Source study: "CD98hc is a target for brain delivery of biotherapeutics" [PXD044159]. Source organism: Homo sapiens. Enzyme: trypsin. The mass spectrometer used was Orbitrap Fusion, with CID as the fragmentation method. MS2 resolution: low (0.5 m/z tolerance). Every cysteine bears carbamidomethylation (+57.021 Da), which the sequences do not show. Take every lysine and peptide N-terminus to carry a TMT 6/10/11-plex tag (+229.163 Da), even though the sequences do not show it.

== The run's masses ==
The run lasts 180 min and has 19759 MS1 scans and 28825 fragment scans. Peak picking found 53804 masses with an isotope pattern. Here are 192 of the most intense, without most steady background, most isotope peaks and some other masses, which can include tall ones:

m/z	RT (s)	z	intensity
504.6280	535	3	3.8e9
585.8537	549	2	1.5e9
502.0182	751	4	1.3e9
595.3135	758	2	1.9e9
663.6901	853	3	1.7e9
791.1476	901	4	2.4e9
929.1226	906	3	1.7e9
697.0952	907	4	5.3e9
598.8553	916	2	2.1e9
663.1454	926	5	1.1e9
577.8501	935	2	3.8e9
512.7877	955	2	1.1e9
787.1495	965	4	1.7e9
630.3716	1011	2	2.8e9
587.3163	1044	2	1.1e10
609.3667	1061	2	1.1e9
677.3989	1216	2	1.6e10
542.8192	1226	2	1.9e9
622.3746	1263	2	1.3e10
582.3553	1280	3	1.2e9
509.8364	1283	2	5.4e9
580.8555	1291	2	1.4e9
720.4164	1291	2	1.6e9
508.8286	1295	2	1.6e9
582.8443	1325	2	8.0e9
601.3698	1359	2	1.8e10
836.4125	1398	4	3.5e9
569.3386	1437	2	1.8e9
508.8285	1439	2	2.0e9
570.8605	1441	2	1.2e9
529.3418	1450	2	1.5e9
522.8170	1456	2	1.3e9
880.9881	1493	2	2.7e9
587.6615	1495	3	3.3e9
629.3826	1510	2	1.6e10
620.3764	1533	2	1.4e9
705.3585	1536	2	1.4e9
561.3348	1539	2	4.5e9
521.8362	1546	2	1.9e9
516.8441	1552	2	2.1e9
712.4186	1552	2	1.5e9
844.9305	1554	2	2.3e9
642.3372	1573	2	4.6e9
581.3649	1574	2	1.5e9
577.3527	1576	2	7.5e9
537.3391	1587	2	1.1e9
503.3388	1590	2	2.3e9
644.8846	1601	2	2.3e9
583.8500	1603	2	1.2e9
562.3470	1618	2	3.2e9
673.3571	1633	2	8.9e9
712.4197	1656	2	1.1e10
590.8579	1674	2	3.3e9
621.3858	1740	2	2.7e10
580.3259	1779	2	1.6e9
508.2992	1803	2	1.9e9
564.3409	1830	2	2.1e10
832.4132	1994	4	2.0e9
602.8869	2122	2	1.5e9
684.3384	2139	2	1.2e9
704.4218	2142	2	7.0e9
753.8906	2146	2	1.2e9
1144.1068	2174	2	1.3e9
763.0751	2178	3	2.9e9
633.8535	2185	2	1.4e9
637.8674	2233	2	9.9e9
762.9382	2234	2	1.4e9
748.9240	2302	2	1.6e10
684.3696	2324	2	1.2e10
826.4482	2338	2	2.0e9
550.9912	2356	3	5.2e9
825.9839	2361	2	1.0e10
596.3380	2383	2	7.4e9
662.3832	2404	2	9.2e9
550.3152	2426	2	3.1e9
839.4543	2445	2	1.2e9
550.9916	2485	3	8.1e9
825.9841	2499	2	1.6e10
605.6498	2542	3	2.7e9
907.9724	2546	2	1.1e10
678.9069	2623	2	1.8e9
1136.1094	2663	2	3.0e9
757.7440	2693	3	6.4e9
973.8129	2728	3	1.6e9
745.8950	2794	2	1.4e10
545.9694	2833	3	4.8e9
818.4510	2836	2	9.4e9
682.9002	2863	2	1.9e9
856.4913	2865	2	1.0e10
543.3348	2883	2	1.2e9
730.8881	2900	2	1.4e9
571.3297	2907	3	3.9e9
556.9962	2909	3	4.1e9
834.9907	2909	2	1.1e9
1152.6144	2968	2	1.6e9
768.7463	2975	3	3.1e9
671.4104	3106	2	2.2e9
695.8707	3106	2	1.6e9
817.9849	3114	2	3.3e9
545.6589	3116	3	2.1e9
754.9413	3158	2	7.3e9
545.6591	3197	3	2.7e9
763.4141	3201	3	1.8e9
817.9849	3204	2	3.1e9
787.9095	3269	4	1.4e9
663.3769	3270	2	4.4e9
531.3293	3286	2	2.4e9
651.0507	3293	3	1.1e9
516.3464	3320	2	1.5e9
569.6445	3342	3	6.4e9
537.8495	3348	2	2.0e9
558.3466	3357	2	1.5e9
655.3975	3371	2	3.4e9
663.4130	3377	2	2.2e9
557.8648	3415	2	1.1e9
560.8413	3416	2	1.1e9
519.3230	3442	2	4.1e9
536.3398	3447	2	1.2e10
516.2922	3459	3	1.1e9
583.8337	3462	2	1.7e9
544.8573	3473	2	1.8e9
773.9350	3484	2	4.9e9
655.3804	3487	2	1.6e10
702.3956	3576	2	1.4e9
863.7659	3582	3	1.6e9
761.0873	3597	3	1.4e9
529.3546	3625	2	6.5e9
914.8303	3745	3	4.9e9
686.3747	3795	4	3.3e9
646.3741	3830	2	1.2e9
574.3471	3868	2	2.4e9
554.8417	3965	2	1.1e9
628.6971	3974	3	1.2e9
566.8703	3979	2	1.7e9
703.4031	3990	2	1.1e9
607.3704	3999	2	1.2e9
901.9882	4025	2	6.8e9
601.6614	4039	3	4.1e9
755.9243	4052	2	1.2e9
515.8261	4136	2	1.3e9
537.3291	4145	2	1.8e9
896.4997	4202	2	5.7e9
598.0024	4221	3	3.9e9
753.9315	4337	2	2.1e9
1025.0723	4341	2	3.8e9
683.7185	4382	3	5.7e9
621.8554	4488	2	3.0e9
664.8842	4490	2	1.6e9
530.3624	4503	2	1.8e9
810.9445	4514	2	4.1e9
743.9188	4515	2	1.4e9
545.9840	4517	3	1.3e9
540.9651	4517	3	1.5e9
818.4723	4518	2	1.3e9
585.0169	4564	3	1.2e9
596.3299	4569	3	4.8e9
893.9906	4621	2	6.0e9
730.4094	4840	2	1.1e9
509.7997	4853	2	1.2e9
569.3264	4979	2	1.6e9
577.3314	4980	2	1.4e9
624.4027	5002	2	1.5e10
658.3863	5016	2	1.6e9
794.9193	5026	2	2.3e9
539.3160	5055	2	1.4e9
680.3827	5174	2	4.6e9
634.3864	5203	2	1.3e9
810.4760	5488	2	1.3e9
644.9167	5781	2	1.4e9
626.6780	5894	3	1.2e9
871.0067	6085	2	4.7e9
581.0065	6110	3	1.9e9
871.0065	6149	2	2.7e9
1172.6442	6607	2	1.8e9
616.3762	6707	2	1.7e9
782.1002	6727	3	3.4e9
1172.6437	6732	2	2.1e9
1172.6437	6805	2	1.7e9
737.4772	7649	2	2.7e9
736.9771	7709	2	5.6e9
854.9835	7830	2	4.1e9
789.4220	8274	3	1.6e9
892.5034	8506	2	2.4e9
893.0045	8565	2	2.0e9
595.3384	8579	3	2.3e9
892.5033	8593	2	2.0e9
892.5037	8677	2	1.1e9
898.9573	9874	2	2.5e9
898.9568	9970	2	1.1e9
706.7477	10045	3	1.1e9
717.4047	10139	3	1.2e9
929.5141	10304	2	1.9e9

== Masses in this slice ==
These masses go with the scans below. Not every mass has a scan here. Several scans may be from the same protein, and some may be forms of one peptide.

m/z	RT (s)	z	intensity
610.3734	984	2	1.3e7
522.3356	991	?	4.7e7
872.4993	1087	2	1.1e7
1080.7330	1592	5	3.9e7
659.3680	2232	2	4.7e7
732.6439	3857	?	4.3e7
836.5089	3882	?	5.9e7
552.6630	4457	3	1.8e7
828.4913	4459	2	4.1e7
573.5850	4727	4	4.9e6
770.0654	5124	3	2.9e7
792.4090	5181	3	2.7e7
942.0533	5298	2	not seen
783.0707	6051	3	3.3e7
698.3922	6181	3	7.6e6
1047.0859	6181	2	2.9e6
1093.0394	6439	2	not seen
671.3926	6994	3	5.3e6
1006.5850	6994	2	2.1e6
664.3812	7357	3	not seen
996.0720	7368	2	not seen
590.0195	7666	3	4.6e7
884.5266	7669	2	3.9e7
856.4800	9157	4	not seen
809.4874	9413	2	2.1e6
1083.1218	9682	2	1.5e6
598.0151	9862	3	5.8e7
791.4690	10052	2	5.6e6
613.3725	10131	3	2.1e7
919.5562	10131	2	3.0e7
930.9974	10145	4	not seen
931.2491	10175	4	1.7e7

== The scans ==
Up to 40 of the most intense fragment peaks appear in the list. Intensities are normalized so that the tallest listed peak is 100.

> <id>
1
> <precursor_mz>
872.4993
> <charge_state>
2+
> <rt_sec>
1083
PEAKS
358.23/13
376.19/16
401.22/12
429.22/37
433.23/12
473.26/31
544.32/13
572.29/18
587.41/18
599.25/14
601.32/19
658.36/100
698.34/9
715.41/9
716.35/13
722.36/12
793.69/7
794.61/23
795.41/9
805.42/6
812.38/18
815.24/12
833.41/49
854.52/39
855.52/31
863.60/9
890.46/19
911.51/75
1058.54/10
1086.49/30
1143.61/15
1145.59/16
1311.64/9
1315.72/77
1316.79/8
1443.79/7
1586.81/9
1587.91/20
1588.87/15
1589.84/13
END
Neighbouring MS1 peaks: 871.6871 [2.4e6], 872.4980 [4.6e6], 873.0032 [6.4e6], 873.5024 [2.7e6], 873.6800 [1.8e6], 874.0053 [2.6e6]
Proposed peptides: {"QSPSRSSSPQPK": "45%"}
From: Serine/arginine repetitive matrix protein 2 (SRRM2, Q9UQ35), if the peptide is right
Identified fragments: 358.23 -> b1 or y1-H2O, 376.19 -> y1, 473.26 -> y2, 572.29 -> b9++, 601.32 -> y3, 698.34 -> y4, 863.60 -> parent-H2O++, 1143.61 -> b9

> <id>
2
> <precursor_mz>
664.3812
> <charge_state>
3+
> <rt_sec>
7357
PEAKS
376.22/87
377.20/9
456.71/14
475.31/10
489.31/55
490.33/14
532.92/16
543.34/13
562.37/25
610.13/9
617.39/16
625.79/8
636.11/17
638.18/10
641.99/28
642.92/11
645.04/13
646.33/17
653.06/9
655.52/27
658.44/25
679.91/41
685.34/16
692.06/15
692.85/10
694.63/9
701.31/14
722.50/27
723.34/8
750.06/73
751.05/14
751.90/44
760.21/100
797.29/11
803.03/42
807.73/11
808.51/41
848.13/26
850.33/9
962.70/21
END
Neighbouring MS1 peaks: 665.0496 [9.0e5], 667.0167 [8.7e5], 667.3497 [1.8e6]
Proposed peptides: {"VLTPPM(+15.99)GTVM(+15.99)DVLK": "90%"}
From: Transforming growth factor-beta-induced protein ig-h3 (TGFBI, Q15582)
Identified fragments: 376.22 -> y1, 377.20 -> y1 M+1, 475.31 -> y6++, 489.31 -> y2, 490.33 -> y2 M+1, 543.34 -> b3, 562.37 -> b9-H2O++, 645.04 -> b10++, 658.44 -> parent-H2O+++, 751.90 -> b12++, 808.51 -> b13++, 850.33 -> y5

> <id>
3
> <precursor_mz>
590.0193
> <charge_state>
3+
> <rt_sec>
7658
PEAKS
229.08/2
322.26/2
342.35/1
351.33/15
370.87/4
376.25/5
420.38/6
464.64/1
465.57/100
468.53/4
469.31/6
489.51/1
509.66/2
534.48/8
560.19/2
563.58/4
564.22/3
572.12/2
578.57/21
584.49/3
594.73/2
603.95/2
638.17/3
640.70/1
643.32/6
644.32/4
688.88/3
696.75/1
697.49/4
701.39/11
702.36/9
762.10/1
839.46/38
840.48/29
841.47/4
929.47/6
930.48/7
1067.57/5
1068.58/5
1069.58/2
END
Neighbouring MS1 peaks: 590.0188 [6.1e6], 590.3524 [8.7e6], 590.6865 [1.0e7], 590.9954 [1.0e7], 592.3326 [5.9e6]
Proposed peptides: {"LQTAPVPMPDLK": "99%"}
From: Microtubule-associated protein tau (MAPT, P10636)
Identified fragments: 351.33 -> y4++, 376.25 -> y1, 420.38 -> b6++, 465.57 -> y6++, 534.48 -> b8++, 563.58 -> y8++, 643.32 -> b4, 701.39 -> y4, 839.46 -> b6, 929.47 -> y6, 1067.57 -> b8

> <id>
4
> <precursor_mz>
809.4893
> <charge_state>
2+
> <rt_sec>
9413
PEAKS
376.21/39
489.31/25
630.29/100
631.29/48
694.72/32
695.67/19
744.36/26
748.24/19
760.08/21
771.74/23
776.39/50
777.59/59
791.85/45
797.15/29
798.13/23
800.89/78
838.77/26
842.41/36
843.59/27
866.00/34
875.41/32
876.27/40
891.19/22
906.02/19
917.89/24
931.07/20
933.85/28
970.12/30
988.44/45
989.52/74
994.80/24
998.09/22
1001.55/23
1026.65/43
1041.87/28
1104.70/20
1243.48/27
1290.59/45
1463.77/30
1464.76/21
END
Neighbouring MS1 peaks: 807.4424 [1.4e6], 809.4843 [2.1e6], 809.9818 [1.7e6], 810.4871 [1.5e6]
Proposed peptides: {"VWDIVGTELK": "95%"}
From: E3 ubiquitin-protein ligase TRAF7 (TRAF7, Q6Q0C0)
Identified fragments: 376.21 -> y1, 489.31 -> y2, 630.29 -> b3, 631.29 -> b3 M+1, 776.39 -> y5, 800.89 -> parent-H2O++, 842.41 -> b5, 875.41 -> y6, 988.44 -> y7

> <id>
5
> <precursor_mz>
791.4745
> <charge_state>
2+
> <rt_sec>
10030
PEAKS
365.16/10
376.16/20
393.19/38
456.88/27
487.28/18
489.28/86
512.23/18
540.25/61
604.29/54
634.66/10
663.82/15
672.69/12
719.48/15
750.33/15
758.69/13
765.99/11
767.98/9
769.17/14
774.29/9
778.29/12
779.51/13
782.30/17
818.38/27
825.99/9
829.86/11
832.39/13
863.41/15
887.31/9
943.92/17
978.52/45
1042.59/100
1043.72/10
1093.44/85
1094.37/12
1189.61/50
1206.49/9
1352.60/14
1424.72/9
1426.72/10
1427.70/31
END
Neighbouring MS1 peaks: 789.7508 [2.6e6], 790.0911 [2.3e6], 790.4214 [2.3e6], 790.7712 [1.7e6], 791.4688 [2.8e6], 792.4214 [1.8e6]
Proposed peptides: {"YFPIIDDLK": "90%"}
From: Keratin, type I cytoskeletal 25 (KRT25, Q7Z3Z0) (or a close relative), a common contaminant
Identified fragments: 365.16 -> a1, 376.16 -> y1, 393.19 -> b1, 489.28 -> y2, 512.23 -> a2, 540.25 -> b2, 604.29 -> y3, 750.33 -> b4, 782.30 -> parent-H2O++, 832.39 -> y5, 863.41 -> b5, 978.52 -> b6, 1042.59 -> y7, 1043.72 -> y7 M+1, 1093.44 -> b7, 1094.37 -> b7 M+1, 1189.61 -> y8, 1206.49 -> b8

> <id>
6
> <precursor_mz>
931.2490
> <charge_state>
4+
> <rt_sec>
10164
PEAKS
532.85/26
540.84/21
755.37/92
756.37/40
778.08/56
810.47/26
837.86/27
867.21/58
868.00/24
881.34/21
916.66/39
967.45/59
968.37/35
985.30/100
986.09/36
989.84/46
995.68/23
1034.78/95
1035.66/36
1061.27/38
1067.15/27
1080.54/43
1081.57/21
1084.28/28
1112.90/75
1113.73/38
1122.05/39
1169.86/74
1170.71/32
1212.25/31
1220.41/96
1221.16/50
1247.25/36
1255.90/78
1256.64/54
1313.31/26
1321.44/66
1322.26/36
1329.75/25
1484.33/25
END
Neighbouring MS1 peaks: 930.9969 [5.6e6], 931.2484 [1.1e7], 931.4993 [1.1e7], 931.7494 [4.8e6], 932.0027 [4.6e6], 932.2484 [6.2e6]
Proposed peptides: {"EPVAEPDIMATN(+0.98)GVVHVITNVLQPPANRPQER": "50%", "EPVAEPDIMATNGVVHVITNVLQPPANRPQER with an M+1 precursor": "10%"}
A deamidated peptide is hard to tell from a heavier isotope of the unmodified one.
From: Transforming growth factor-beta-induced protein ig-h3 (TGFBI, Q15582), if the peptide is right
Identified fragments, assuming the first: 532.85 -> y9++, 540.84 -> b8++, 755.37 -> b5, 756.37 -> b5 M+1, 810.47 -> y14++, 837.86 -> y23+++, 867.21 -> y15++, 916.66 -> y16++, 967.45 -> y8 or b7, 985.30 -> y17++, 989.84 -> y27+++, 995.68 -> b17++, 1034.78 -> y18++, 1080.54 -> b8, 1081.57 -> b8 M+1, 1084.28 -> y19++, 1112.90 -> y20++, 1122.05 -> y31+++, 1169.86 -> y21++, 1220.41 -> y22++, 1255.90 -> y23++, 1329.75 -> b23++, 1484.33 -> y27++

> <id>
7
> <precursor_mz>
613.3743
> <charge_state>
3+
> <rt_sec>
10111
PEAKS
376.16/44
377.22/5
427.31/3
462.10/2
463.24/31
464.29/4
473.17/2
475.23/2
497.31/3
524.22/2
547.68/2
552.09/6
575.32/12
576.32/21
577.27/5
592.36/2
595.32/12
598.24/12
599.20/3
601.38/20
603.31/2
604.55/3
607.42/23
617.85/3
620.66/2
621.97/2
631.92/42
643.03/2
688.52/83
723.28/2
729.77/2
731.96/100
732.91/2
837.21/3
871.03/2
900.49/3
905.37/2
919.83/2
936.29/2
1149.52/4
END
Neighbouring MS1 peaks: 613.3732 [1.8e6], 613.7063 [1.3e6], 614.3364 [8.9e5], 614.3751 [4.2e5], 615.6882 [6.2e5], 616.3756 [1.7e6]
Proposed peptides: {"GPLTPPLDEILSK": "99%"}
From: EMILIN-3 (EMILIN3, Q9NT22)
Identified fragments: 376.16 -> y1, 377.22 -> y1 M+1, 463.24 -> y2, 464.29 -> y2 M+1, 497.31 -> b3, 575.32 -> b9++, 576.32 -> y3, 577.27 -> y3 M+1, 598.24 -> b4, 599.20 -> b4 M+1, 607.42 -> parent-H2O+++, 620.66 -> y9++, 631.92 -> b10++, 688.52 -> b11++, 731.96 -> b12++, 1149.52 -> b9

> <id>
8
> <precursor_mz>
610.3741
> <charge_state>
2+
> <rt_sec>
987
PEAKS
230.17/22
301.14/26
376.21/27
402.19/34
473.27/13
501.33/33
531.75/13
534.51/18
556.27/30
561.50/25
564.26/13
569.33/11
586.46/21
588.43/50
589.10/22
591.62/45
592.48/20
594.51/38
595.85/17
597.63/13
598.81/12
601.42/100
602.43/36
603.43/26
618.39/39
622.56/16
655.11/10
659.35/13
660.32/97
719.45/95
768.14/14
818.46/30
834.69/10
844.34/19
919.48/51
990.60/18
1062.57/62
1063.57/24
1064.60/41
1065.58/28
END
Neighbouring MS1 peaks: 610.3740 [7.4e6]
Proposed peptides: {"ATVTGGQK": "99%"}
From: Myelin proteolipid protein (PLP1, P60201)
Identified fragments: 301.14 -> b1, 376.21 -> y1, 402.19 -> b2, 473.27 -> a3, 501.33 -> b3, 561.50 -> y3, 601.42 -> parent-H2O++, 618.39 -> y4, 659.35 -> b5, 719.45 -> y5, 818.46 -> y6, 844.34 -> b7, 919.48 -> y7

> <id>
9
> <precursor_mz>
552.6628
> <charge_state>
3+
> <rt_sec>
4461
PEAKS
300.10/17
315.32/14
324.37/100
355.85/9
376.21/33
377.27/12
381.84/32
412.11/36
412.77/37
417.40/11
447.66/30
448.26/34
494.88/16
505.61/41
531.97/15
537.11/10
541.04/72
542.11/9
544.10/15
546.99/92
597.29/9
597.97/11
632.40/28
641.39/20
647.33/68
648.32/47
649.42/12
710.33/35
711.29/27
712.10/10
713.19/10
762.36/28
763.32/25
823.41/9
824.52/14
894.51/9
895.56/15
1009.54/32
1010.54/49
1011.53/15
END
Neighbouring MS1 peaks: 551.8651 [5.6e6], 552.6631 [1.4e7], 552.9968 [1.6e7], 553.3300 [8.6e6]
Proposed peptides: {"PQVGVIADPSSK": "90%"}
From: Collagen alpha-1(XII) chain (COL12A1, Q99715)
Identified fragments: 324.37 -> y4++, 355.85 -> b5++, 376.21 -> y1, 381.84 -> y5++, 412.11 -> b6++, 417.40 -> y6++, 448.26 -> b7++, 505.61 -> b8++, 546.99 -> parent-H2O+++, 597.29 -> b10++, 647.33 -> y4, 710.33 -> b5, 762.36 -> y5, 823.41 -> b6, 894.51 -> b7, 1009.54 -> b8

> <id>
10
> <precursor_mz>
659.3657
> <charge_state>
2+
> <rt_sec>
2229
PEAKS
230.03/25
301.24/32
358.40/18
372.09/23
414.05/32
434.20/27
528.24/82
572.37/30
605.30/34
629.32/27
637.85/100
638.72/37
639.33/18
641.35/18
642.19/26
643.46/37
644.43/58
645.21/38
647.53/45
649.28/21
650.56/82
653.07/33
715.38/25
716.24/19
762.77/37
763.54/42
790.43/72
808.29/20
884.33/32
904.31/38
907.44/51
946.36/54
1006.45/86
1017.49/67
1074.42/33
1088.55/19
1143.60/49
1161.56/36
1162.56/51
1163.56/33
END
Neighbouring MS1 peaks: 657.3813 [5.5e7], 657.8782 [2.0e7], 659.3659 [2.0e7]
Proposed peptides: {"ALCAYVVHR": "99%"}
From: EMILIN-3 (EMILIN3, Q9NT22)
Identified fragments: 301.24 -> b1, 414.05 -> b2, 572.37 -> b8++, 650.56 -> parent-H2O++, 808.29 -> b5, 904.31 -> y7, 907.44 -> b6, 1006.45 -> b7, 1017.49 -> y8, 1143.60 -> b8

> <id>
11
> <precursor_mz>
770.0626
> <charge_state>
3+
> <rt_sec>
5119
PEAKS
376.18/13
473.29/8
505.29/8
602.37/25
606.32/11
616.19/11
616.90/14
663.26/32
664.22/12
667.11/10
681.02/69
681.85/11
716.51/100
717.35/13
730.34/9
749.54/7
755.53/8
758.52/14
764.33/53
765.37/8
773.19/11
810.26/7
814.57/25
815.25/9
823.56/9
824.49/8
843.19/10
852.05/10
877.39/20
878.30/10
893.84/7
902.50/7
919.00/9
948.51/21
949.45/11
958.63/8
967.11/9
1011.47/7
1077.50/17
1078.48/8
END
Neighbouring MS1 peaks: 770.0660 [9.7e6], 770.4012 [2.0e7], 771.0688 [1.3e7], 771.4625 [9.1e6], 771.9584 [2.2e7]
Proposed peptides: {"VALFCGCGHEALTGTEK": "99%"}
From: Myelin proteolipid protein (PLP1, P60201)
Identified fragments: 376.18 -> y1, 505.29 -> y2, 606.32 -> y3, 616.19 -> b9++, 663.26 -> y4, 664.22 -> y4 M+1, 681.02 -> b10++, 716.51 -> y11++ or b11++, 764.33 -> y5, 765.37 -> y5 M+1, 773.19 -> b12++, 823.56 -> b13++, 852.05 -> b14++, 877.39 -> y6 or b6, 902.50 -> b15++, 948.51 -> y7, 949.45 -> y7 M+1, 967.11 -> b16++, 1077.50 -> y8, 1078.48 -> y8 M+1

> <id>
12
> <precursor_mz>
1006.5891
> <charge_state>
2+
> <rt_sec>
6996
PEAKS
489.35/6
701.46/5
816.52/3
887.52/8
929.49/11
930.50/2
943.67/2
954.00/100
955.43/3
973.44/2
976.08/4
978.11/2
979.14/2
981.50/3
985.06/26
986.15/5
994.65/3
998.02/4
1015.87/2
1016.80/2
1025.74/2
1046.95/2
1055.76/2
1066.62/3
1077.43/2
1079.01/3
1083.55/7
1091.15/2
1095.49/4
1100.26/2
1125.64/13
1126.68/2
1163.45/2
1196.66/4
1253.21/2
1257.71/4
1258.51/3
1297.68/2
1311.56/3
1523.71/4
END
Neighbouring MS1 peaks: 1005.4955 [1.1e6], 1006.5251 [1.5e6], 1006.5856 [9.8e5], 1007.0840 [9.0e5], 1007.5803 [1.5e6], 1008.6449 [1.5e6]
Relative to scan 3, the neutral mass is about 244.13 Da heavier. Recurring here: scan 3's y4 and y6. Moved by the same mass: that scan's b4 to 887.52 (b6 here), b6 to 1083.55 (b8 here).
Proposed peptides: {"SRLQ(+0.98)TAPVPMPDLK": "70%", "SR(+0.98)LQTAPVPMPDLK": "15%"}
The fragments leave the site open.
From: Microtubule-associated protein tau (MAPT, P10636)
Identified fragments, assuming the first: 489.35 -> y2, 701.46 -> y4, 816.52 -> b5, 887.52 -> b6, 929.49 -> y6, 930.50 -> y6 M+1, 1066.62 -> b8-NH3, 1083.55 -> b8, 1125.64 -> y8, 1126.68 -> y8 M+1, 1196.66 -> y9, 1297.68 -> y10, 1523.71 -> b12

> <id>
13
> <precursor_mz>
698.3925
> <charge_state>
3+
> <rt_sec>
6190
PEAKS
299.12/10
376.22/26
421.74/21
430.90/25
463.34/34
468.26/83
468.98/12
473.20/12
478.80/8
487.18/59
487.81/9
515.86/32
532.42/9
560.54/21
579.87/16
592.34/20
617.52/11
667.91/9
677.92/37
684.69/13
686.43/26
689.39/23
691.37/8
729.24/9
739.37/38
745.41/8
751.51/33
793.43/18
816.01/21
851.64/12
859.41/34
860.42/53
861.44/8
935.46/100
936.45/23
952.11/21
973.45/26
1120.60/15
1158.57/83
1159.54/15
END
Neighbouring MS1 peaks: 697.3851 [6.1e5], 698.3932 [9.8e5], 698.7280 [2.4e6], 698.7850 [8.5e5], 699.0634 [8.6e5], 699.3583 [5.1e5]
Proposed peptides: {"SATGNSILGQPVFESK": "99%"}
From: GTPase IMAP family member 5 (GIMAP5, Q96F15)
Identified fragments: 376.22 -> y1, 430.90 -> b7++, 463.34 -> y2, 468.26 -> y6++, 487.18 -> b8++, 515.86 -> b9++, 532.42 -> y7++, 579.87 -> b10++, 592.34 -> y3, 617.52 -> y9++, 677.92 -> b12++, 729.24 -> b6-H2O, 739.37 -> y4, 751.51 -> b13++, 816.01 -> b14++, 859.41 -> b15++, 860.42 -> b7, 861.44 -> b7 M+1, 935.46 -> y6, 936.45 -> y6 M+1, 973.45 -> b8, 1120.60 -> y8, 1158.57 -> b10, 1159.54 -> b10 M+1

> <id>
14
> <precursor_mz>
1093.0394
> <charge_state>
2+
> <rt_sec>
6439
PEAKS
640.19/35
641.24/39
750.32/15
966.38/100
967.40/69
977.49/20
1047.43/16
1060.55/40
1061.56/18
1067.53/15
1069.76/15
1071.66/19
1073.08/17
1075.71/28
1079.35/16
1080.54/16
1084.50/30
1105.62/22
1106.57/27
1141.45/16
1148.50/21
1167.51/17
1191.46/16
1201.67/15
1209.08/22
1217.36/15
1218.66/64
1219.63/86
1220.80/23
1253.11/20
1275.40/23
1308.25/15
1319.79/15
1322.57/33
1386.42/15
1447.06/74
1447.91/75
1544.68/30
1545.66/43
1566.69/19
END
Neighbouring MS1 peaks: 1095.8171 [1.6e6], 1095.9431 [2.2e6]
Proposed peptides: {"FNQMLNQIPNDYQ(+0.98)SSR": "25%", "FNQMLNQIPNDYQSSR with an M+1 precursor": "20%", "FNQMLNQIPN(+0.98)DYQSSR": "15%", "FNQMLNQ(+0.98)IPNDYQSSR": "10%"}
From: Collagen alpha-1(XII) chain (COL12A1, Q99715), if the peptide is right
Identified fragments, assuming the first: 641.24 -> y5, 750.32 -> b4, 967.40 -> y8, 977.49 -> b6, 1080.54 -> y9, 1105.62 -> b7, 1191.46 -> y10-NH3, 1201.67 -> b8-NH3, 1218.66 -> b8, 1322.57 -> y11, 1544.68 -> b11, 1566.69 -> y13

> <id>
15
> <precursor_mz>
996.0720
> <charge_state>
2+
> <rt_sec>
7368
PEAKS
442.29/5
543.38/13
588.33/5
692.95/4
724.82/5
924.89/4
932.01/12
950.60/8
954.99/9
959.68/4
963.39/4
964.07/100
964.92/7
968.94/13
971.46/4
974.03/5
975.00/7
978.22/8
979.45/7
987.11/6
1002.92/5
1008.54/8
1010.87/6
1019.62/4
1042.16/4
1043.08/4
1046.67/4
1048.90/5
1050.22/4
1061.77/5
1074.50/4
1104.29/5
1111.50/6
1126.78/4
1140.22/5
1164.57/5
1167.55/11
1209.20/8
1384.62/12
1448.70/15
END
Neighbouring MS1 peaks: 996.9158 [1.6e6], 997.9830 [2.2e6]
Proposed peptides: {"VLTPPM(+15.99)GTVM(+15.99)DVLK": "90%"}
From: Transforming growth factor-beta-induced protein ig-h3 (TGFBI, Q15582)
Identified fragments: 442.29 -> b2, 543.38 -> b3, 588.33 -> y3, 724.82 -> y11++, 987.11 -> parent-H2O++, 1448.70 -> y11

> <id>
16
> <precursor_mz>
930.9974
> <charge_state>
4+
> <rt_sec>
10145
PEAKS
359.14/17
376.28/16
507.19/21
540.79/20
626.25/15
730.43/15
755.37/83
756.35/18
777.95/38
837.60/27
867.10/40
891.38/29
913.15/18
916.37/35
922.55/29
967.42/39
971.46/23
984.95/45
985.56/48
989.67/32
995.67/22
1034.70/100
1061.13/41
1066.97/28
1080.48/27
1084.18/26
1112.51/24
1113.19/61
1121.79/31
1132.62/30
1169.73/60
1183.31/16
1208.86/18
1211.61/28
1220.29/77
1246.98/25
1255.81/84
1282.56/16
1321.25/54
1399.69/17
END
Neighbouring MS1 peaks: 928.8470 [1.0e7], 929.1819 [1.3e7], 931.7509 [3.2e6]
Proposed peptides: {"EPVAEPDIMATNGVVHVITNVLQPPANRPQER": "99%"}
From: Transforming growth factor-beta-induced protein ig-h3 (TGFBI, Q15582)
Identified fragments: 359.14 -> b1, 540.79 -> b8++, 626.25 -> b4, 755.37 -> b5, 756.35 -> b5 M+1, 777.95 -> b13++, 837.60 -> y23+++, 867.10 -> y15++, 916.37 -> y16++, 967.42 -> y8 or b7, 984.95 -> y17++, 989.67 -> y27+++, 1034.70 -> y18++, 1080.48 -> b8, 1084.18 -> y19++, 1112.51 -> y20++, 1121.79 -> y31+++, 1169.73 -> y21++, 1208.86 -> b21++, 1211.61 -> b9, 1220.29 -> y22++, 1255.81 -> y23++, 1282.56 -> b10, 1321.25 -> y24++

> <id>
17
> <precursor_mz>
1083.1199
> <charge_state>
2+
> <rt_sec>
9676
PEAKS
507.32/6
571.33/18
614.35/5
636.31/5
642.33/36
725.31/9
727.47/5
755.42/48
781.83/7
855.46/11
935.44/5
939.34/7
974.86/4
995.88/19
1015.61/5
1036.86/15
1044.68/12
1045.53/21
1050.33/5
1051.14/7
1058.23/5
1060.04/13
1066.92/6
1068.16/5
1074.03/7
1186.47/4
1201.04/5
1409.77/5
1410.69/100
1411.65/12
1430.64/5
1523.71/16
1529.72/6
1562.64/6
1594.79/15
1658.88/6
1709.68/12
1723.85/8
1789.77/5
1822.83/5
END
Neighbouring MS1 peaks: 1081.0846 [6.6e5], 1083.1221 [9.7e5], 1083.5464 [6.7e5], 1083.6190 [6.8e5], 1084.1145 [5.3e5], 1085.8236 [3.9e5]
Proposed peptides: {"LVEALPYNTSLVEMK": "99%"}
From: Tropomodulin-1 (TMOD1, P28289)
Identified fragments: 507.32 -> y2, 571.33 -> b3, 614.35 -> a4, 636.31 -> y3, 642.33 -> b4, 727.47 -> a5, 755.42 -> b5, 935.44 -> y6, 1015.61 -> b7, 1074.03 -> parent-H2O++, 1410.69 -> y10, 1411.65 -> y10 M+1, 1430.64 -> b11, 1523.71 -> y11, 1529.72 -> b12, 1594.79 -> y12, 1658.88 -> b13, 1723.85 -> y13, 1789.77 -> b14, 1822.83 -> y14

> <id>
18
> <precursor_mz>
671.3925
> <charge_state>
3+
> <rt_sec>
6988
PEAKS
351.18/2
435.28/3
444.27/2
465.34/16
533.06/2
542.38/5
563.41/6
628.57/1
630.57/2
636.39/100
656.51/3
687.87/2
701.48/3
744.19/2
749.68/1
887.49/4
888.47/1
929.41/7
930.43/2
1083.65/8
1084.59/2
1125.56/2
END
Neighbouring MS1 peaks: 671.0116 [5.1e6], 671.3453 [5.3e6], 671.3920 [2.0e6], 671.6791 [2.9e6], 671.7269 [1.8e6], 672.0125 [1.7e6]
Proposed peptides: {"SRLQ(+0.98)TAPVPMPDLK": "35%", "SR(+0.98)LQTAPVPMPDLK": "20%"}
The fragments leave the site open.
From: Microtubule-associated protein tau (MAPT, P10636), if the peptide is right
Identified fragments, assuming the first: 444.27 -> b6++, 465.34 -> y6++, 542.38 -> b8++, 563.41 -> y8++, 656.51 -> b10++, 701.48 -> y4, 887.49 -> b6, 888.47 -> b6 M+1, 929.41 -> y6, 930.43 -> y6 M+1, 1083.65 -> b8, 1084.59 -> b8 M+1, 1125.56 -> y8

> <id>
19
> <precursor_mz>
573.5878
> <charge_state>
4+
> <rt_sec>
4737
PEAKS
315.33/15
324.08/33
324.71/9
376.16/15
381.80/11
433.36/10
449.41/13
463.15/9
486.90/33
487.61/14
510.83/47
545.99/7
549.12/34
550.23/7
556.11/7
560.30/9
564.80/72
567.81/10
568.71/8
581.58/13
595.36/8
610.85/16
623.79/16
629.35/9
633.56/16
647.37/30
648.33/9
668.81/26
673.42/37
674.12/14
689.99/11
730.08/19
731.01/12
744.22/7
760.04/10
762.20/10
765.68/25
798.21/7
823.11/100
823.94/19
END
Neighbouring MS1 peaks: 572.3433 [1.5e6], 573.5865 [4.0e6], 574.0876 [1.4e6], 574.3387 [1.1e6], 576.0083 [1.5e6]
Against scan 9, this peptide measures about 635.36 Da heavier. Recurring here: scan 9's y1, y4, y4++, y5 and y5++. Moved by the same mass, divided by the ion's charge: that scan's b5++ to 673.42 (b8++ here), b6++ to 730.08 (b9++ here), b7++ to 765.68 (b10++ here), b8++ to 823.11 (b11++ here).
Proposed peptides: {"DYKPQVGVIADPSSK": "99%"}
From: Collagen alpha-1(XII) chain (COL12A1, Q99715)
Identified fragments: 324.08 -> y4++, 376.16 -> y1, 381.80 -> y5++, 433.36 -> b3++, 463.15 -> y2, 545.99 -> b5++, 595.36 -> b6++ or y13+++, 623.79 -> b7++, 629.35 -> y4-H2O, 647.37 -> y4, 648.33 -> y4 M+1, 673.42 -> b8++, 730.08 -> b9++, 744.22 -> y5-H2O, 762.20 -> y5, 765.68 -> b10++, 823.11 -> b11++

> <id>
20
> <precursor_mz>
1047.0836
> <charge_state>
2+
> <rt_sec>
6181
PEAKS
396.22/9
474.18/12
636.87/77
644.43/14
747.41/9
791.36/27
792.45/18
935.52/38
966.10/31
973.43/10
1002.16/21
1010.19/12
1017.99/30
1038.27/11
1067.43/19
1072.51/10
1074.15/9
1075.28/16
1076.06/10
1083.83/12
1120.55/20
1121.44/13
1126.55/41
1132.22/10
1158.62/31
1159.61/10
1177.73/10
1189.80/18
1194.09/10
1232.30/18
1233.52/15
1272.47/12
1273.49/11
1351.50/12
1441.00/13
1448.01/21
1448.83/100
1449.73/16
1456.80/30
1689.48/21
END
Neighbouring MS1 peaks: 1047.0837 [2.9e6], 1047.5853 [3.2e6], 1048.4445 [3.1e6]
Same neutral mass as scan 13, in a different charge state and at about the same time. The peaks in common include that scan's b8, b10, y6 and y8.
Proposed peptides: {"SATGNSILGQPVFESK": "90%"}
From: GTPase IMAP family member 5 (GIMAP5, Q96F15)
Identified fragments: 747.41 -> b6, 935.52 -> y6, 973.43 -> b8, 1038.27 -> parent-H2O++, 1120.55 -> y8, 1121.44 -> y8 M+1, 1158.62 -> b10, 1159.61 -> b10 M+1

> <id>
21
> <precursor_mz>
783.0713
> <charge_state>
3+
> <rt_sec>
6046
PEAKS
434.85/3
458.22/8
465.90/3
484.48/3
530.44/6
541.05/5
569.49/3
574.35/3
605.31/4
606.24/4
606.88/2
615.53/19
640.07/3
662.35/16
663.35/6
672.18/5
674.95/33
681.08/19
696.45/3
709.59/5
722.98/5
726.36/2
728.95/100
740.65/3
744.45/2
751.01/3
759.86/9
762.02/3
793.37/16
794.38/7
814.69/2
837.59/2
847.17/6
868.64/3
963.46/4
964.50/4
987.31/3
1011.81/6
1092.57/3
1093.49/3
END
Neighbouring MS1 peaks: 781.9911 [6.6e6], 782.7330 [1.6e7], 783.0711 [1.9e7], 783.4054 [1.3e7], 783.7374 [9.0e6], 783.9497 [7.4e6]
Proposed peptides: unknown

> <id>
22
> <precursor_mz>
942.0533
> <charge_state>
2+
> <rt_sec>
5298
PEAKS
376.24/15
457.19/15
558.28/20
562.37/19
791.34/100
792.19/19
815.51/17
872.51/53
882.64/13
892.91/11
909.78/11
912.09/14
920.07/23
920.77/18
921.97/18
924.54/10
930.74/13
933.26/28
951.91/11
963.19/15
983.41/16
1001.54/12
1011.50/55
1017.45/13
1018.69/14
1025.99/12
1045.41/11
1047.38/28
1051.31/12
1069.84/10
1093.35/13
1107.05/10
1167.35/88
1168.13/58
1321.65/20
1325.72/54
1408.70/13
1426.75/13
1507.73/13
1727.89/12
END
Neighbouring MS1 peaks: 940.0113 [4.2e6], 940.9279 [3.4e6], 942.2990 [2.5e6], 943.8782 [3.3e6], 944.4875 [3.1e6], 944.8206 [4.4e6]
Proposed peptides: {"VQTPNLEGPGVSVK": "99%"}
From: Collagen alpha-1(XII) chain (COL12A1, Q99715)
Identified fragments: 376.24 -> y1, 457.19 -> b2, 558.28 -> b3, 562.37 -> y3, 815.51 -> y6, 872.51 -> y7, 882.64 -> b6, 933.26 -> parent-H2O++, 1001.54 -> y8, 1011.50 -> b7, 1321.65 -> b11, 1325.72 -> y11, 1408.70 -> b12, 1426.75 -> y12, 1507.73 -> b13

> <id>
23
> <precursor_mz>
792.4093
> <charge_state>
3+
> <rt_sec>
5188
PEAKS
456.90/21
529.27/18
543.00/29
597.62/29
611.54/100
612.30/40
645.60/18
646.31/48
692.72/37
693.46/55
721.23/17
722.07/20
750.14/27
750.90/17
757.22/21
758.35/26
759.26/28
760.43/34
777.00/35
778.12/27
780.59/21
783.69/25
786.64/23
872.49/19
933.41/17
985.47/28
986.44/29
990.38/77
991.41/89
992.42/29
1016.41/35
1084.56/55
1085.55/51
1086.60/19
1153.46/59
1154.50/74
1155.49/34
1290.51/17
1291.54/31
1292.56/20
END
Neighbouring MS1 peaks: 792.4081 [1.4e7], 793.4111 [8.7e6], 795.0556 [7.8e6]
Proposed peptides: {"DALTQINVHYGGVQNLCSR with an M+1 precursor": "90%"}
From: Plasma membrane calcium-transporting ATPase 4 (ATP2B4, P23634)
Identified fragments: 529.27 -> b3, 611.54 -> b9++, 645.60 -> y11++, 692.72 -> b10++, 721.23 -> b11++, 750.14 -> b12++, 758.35 -> b5, 759.26 -> y6-H2O, 933.41 -> y8, 985.47 -> b7, 990.38 -> y9, 1084.56 -> b8, 1153.46 -> y10, 1290.51 -> y11

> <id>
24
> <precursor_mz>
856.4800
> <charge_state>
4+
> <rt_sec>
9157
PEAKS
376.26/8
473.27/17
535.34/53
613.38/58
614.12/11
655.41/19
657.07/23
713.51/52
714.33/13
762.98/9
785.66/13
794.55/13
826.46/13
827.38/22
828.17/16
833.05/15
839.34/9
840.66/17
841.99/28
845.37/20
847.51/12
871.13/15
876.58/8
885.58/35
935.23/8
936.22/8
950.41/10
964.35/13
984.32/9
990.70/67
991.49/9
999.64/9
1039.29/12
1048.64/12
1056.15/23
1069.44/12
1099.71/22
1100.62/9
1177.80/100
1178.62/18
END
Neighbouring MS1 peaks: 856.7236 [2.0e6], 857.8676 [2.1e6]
Proposed peptides: {"ILCEAPVESVVQVSGTVISRPAGQENPK": "90%"}
From: Aspartate--tRNA ligase, mitochondrial (DARS2, Q6PI48)
Identified fragments: 376.26 -> y1, 473.27 -> y2, 535.34 -> y8++, 613.38 -> y9++, 657.07 -> y10++, 713.51 -> y11++, 762.98 -> y12++, 826.46 -> y5-H2O, 827.38 -> y5-NH3 or b13++, 841.99 -> y14++, 871.13 -> b14++, 876.58 -> y15-H2O++, 885.58 -> y15++, 935.23 -> y16++, 950.41 -> b16++, 990.70 -> b17-H2O++, 1048.64 -> y18++, 1056.15 -> b18++, 1069.44 -> y8, 1099.71 -> b19++, 1177.80 -> b20++

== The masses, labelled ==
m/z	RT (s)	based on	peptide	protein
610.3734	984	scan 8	ATVTGGQK	PLP1
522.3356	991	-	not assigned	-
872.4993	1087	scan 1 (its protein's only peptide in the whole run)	QSPSRSSSPQPK (only a guess)	SRRM2, if the peptide is right (rests on one peptide)
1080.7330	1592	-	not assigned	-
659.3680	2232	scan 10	ALCAYVVHR	EMILIN3
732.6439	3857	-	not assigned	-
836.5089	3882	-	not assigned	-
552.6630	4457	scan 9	PQVGVIADPSSK	COL12A1
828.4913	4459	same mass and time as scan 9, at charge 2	PQVGVIADPSSK	COL12A1
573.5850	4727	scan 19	DYKPQVGVIADPSSK	COL12A1
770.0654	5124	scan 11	VALFCGCGHEALTGTEK	PLP1
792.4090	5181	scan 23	DALTQINVHYGGVQNLCSR with an M+1 precursor	ATP2B4
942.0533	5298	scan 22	VQTPNLEGPGVSVK	COL12A1
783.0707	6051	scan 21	not assigned	-
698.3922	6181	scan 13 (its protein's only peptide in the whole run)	SATGNSILGQPVFESK	GIMAP5 (rests on one peptide)
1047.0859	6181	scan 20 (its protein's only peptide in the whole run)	SATGNSILGQPVFESK	GIMAP5 (rests on one peptide)
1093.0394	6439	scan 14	FNQMLNQIPNDYQ(+0.98)SSR (only a guess)	COL12A1, if the peptide is right
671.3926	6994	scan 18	SRLQ(+0.98)TAPVPMPDLK (only a guess)	MAPT, if the peptide is right
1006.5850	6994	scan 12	SRLQ(+0.98)TAPVPMPDLK (site uncertain)	MAPT
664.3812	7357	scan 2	VLTPPM(+15.99)GTVM(+15.99)DVLK	TGFBI
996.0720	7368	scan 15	VLTPPM(+15.99)GTVM(+15.99)DVLK	TGFBI
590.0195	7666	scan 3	LQTAPVPMPDLK	MAPT
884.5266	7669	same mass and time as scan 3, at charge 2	LQTAPVPMPDLK	MAPT
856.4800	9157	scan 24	ILCEAPVESVVQVSGTVISRPAGQENPK	DARS2
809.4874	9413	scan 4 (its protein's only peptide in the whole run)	VWDIVGTELK	TRAF7 (rests on one peptide)
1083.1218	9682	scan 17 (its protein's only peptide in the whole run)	LVEALPYNTSLVEMK	TMOD1 (rests on one peptide)
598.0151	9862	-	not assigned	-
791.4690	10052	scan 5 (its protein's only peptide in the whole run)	YFPIIDDLK	KRT25 (or a close relative), a contaminant (rests on one peptide)
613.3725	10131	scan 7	GPLTPPLDEILSK	EMILIN3
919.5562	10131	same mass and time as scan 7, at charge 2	GPLTPPLDEILSK	EMILIN3
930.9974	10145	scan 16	EPVAEPDIMATNGVVHVITNVLQPPANRPQER	TGFBI
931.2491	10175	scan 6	EPVAEPDIMATN(+0.98)GVVHVITNVLQPPANRPQER (uncertain)	TGFBI, if the peptide is right

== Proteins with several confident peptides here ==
- Scans 2, 15 and 16: 2 peptides of Transforming growth factor-beta-induced protein ig-h3 (TGFBI, Q15582). These scans cover residues 497-510 and 611-642 of its 683 residues. Scan 6 may belong here too.
- Scans 3 and 12: 2 peptides of Microtubule-associated protein tau (MAPT, P10636). These scans cover residues 558-571 of its 758 residues. Scan 18 may belong here too.
- Scans 7 and 10: 2 peptides of EMILIN-3 (EMILIN3, Q9NT22). These scans cover residues 57-65 and 242-254 of its 766 residues.
- Scans 8 and 11: 2 peptides of Myelin proteolipid protein (PLP1, P60201). These scans cover residues 29-45 and 115-122 of its 277 residues.
- Scans 9, 19 and 22: 3 peptides of Collagen alpha-1(XII) chain (COL12A1, Q99715). These scans cover residues 2274-2287 and 2603-2617 of its 3063 residues. Scan 14 may belong here too.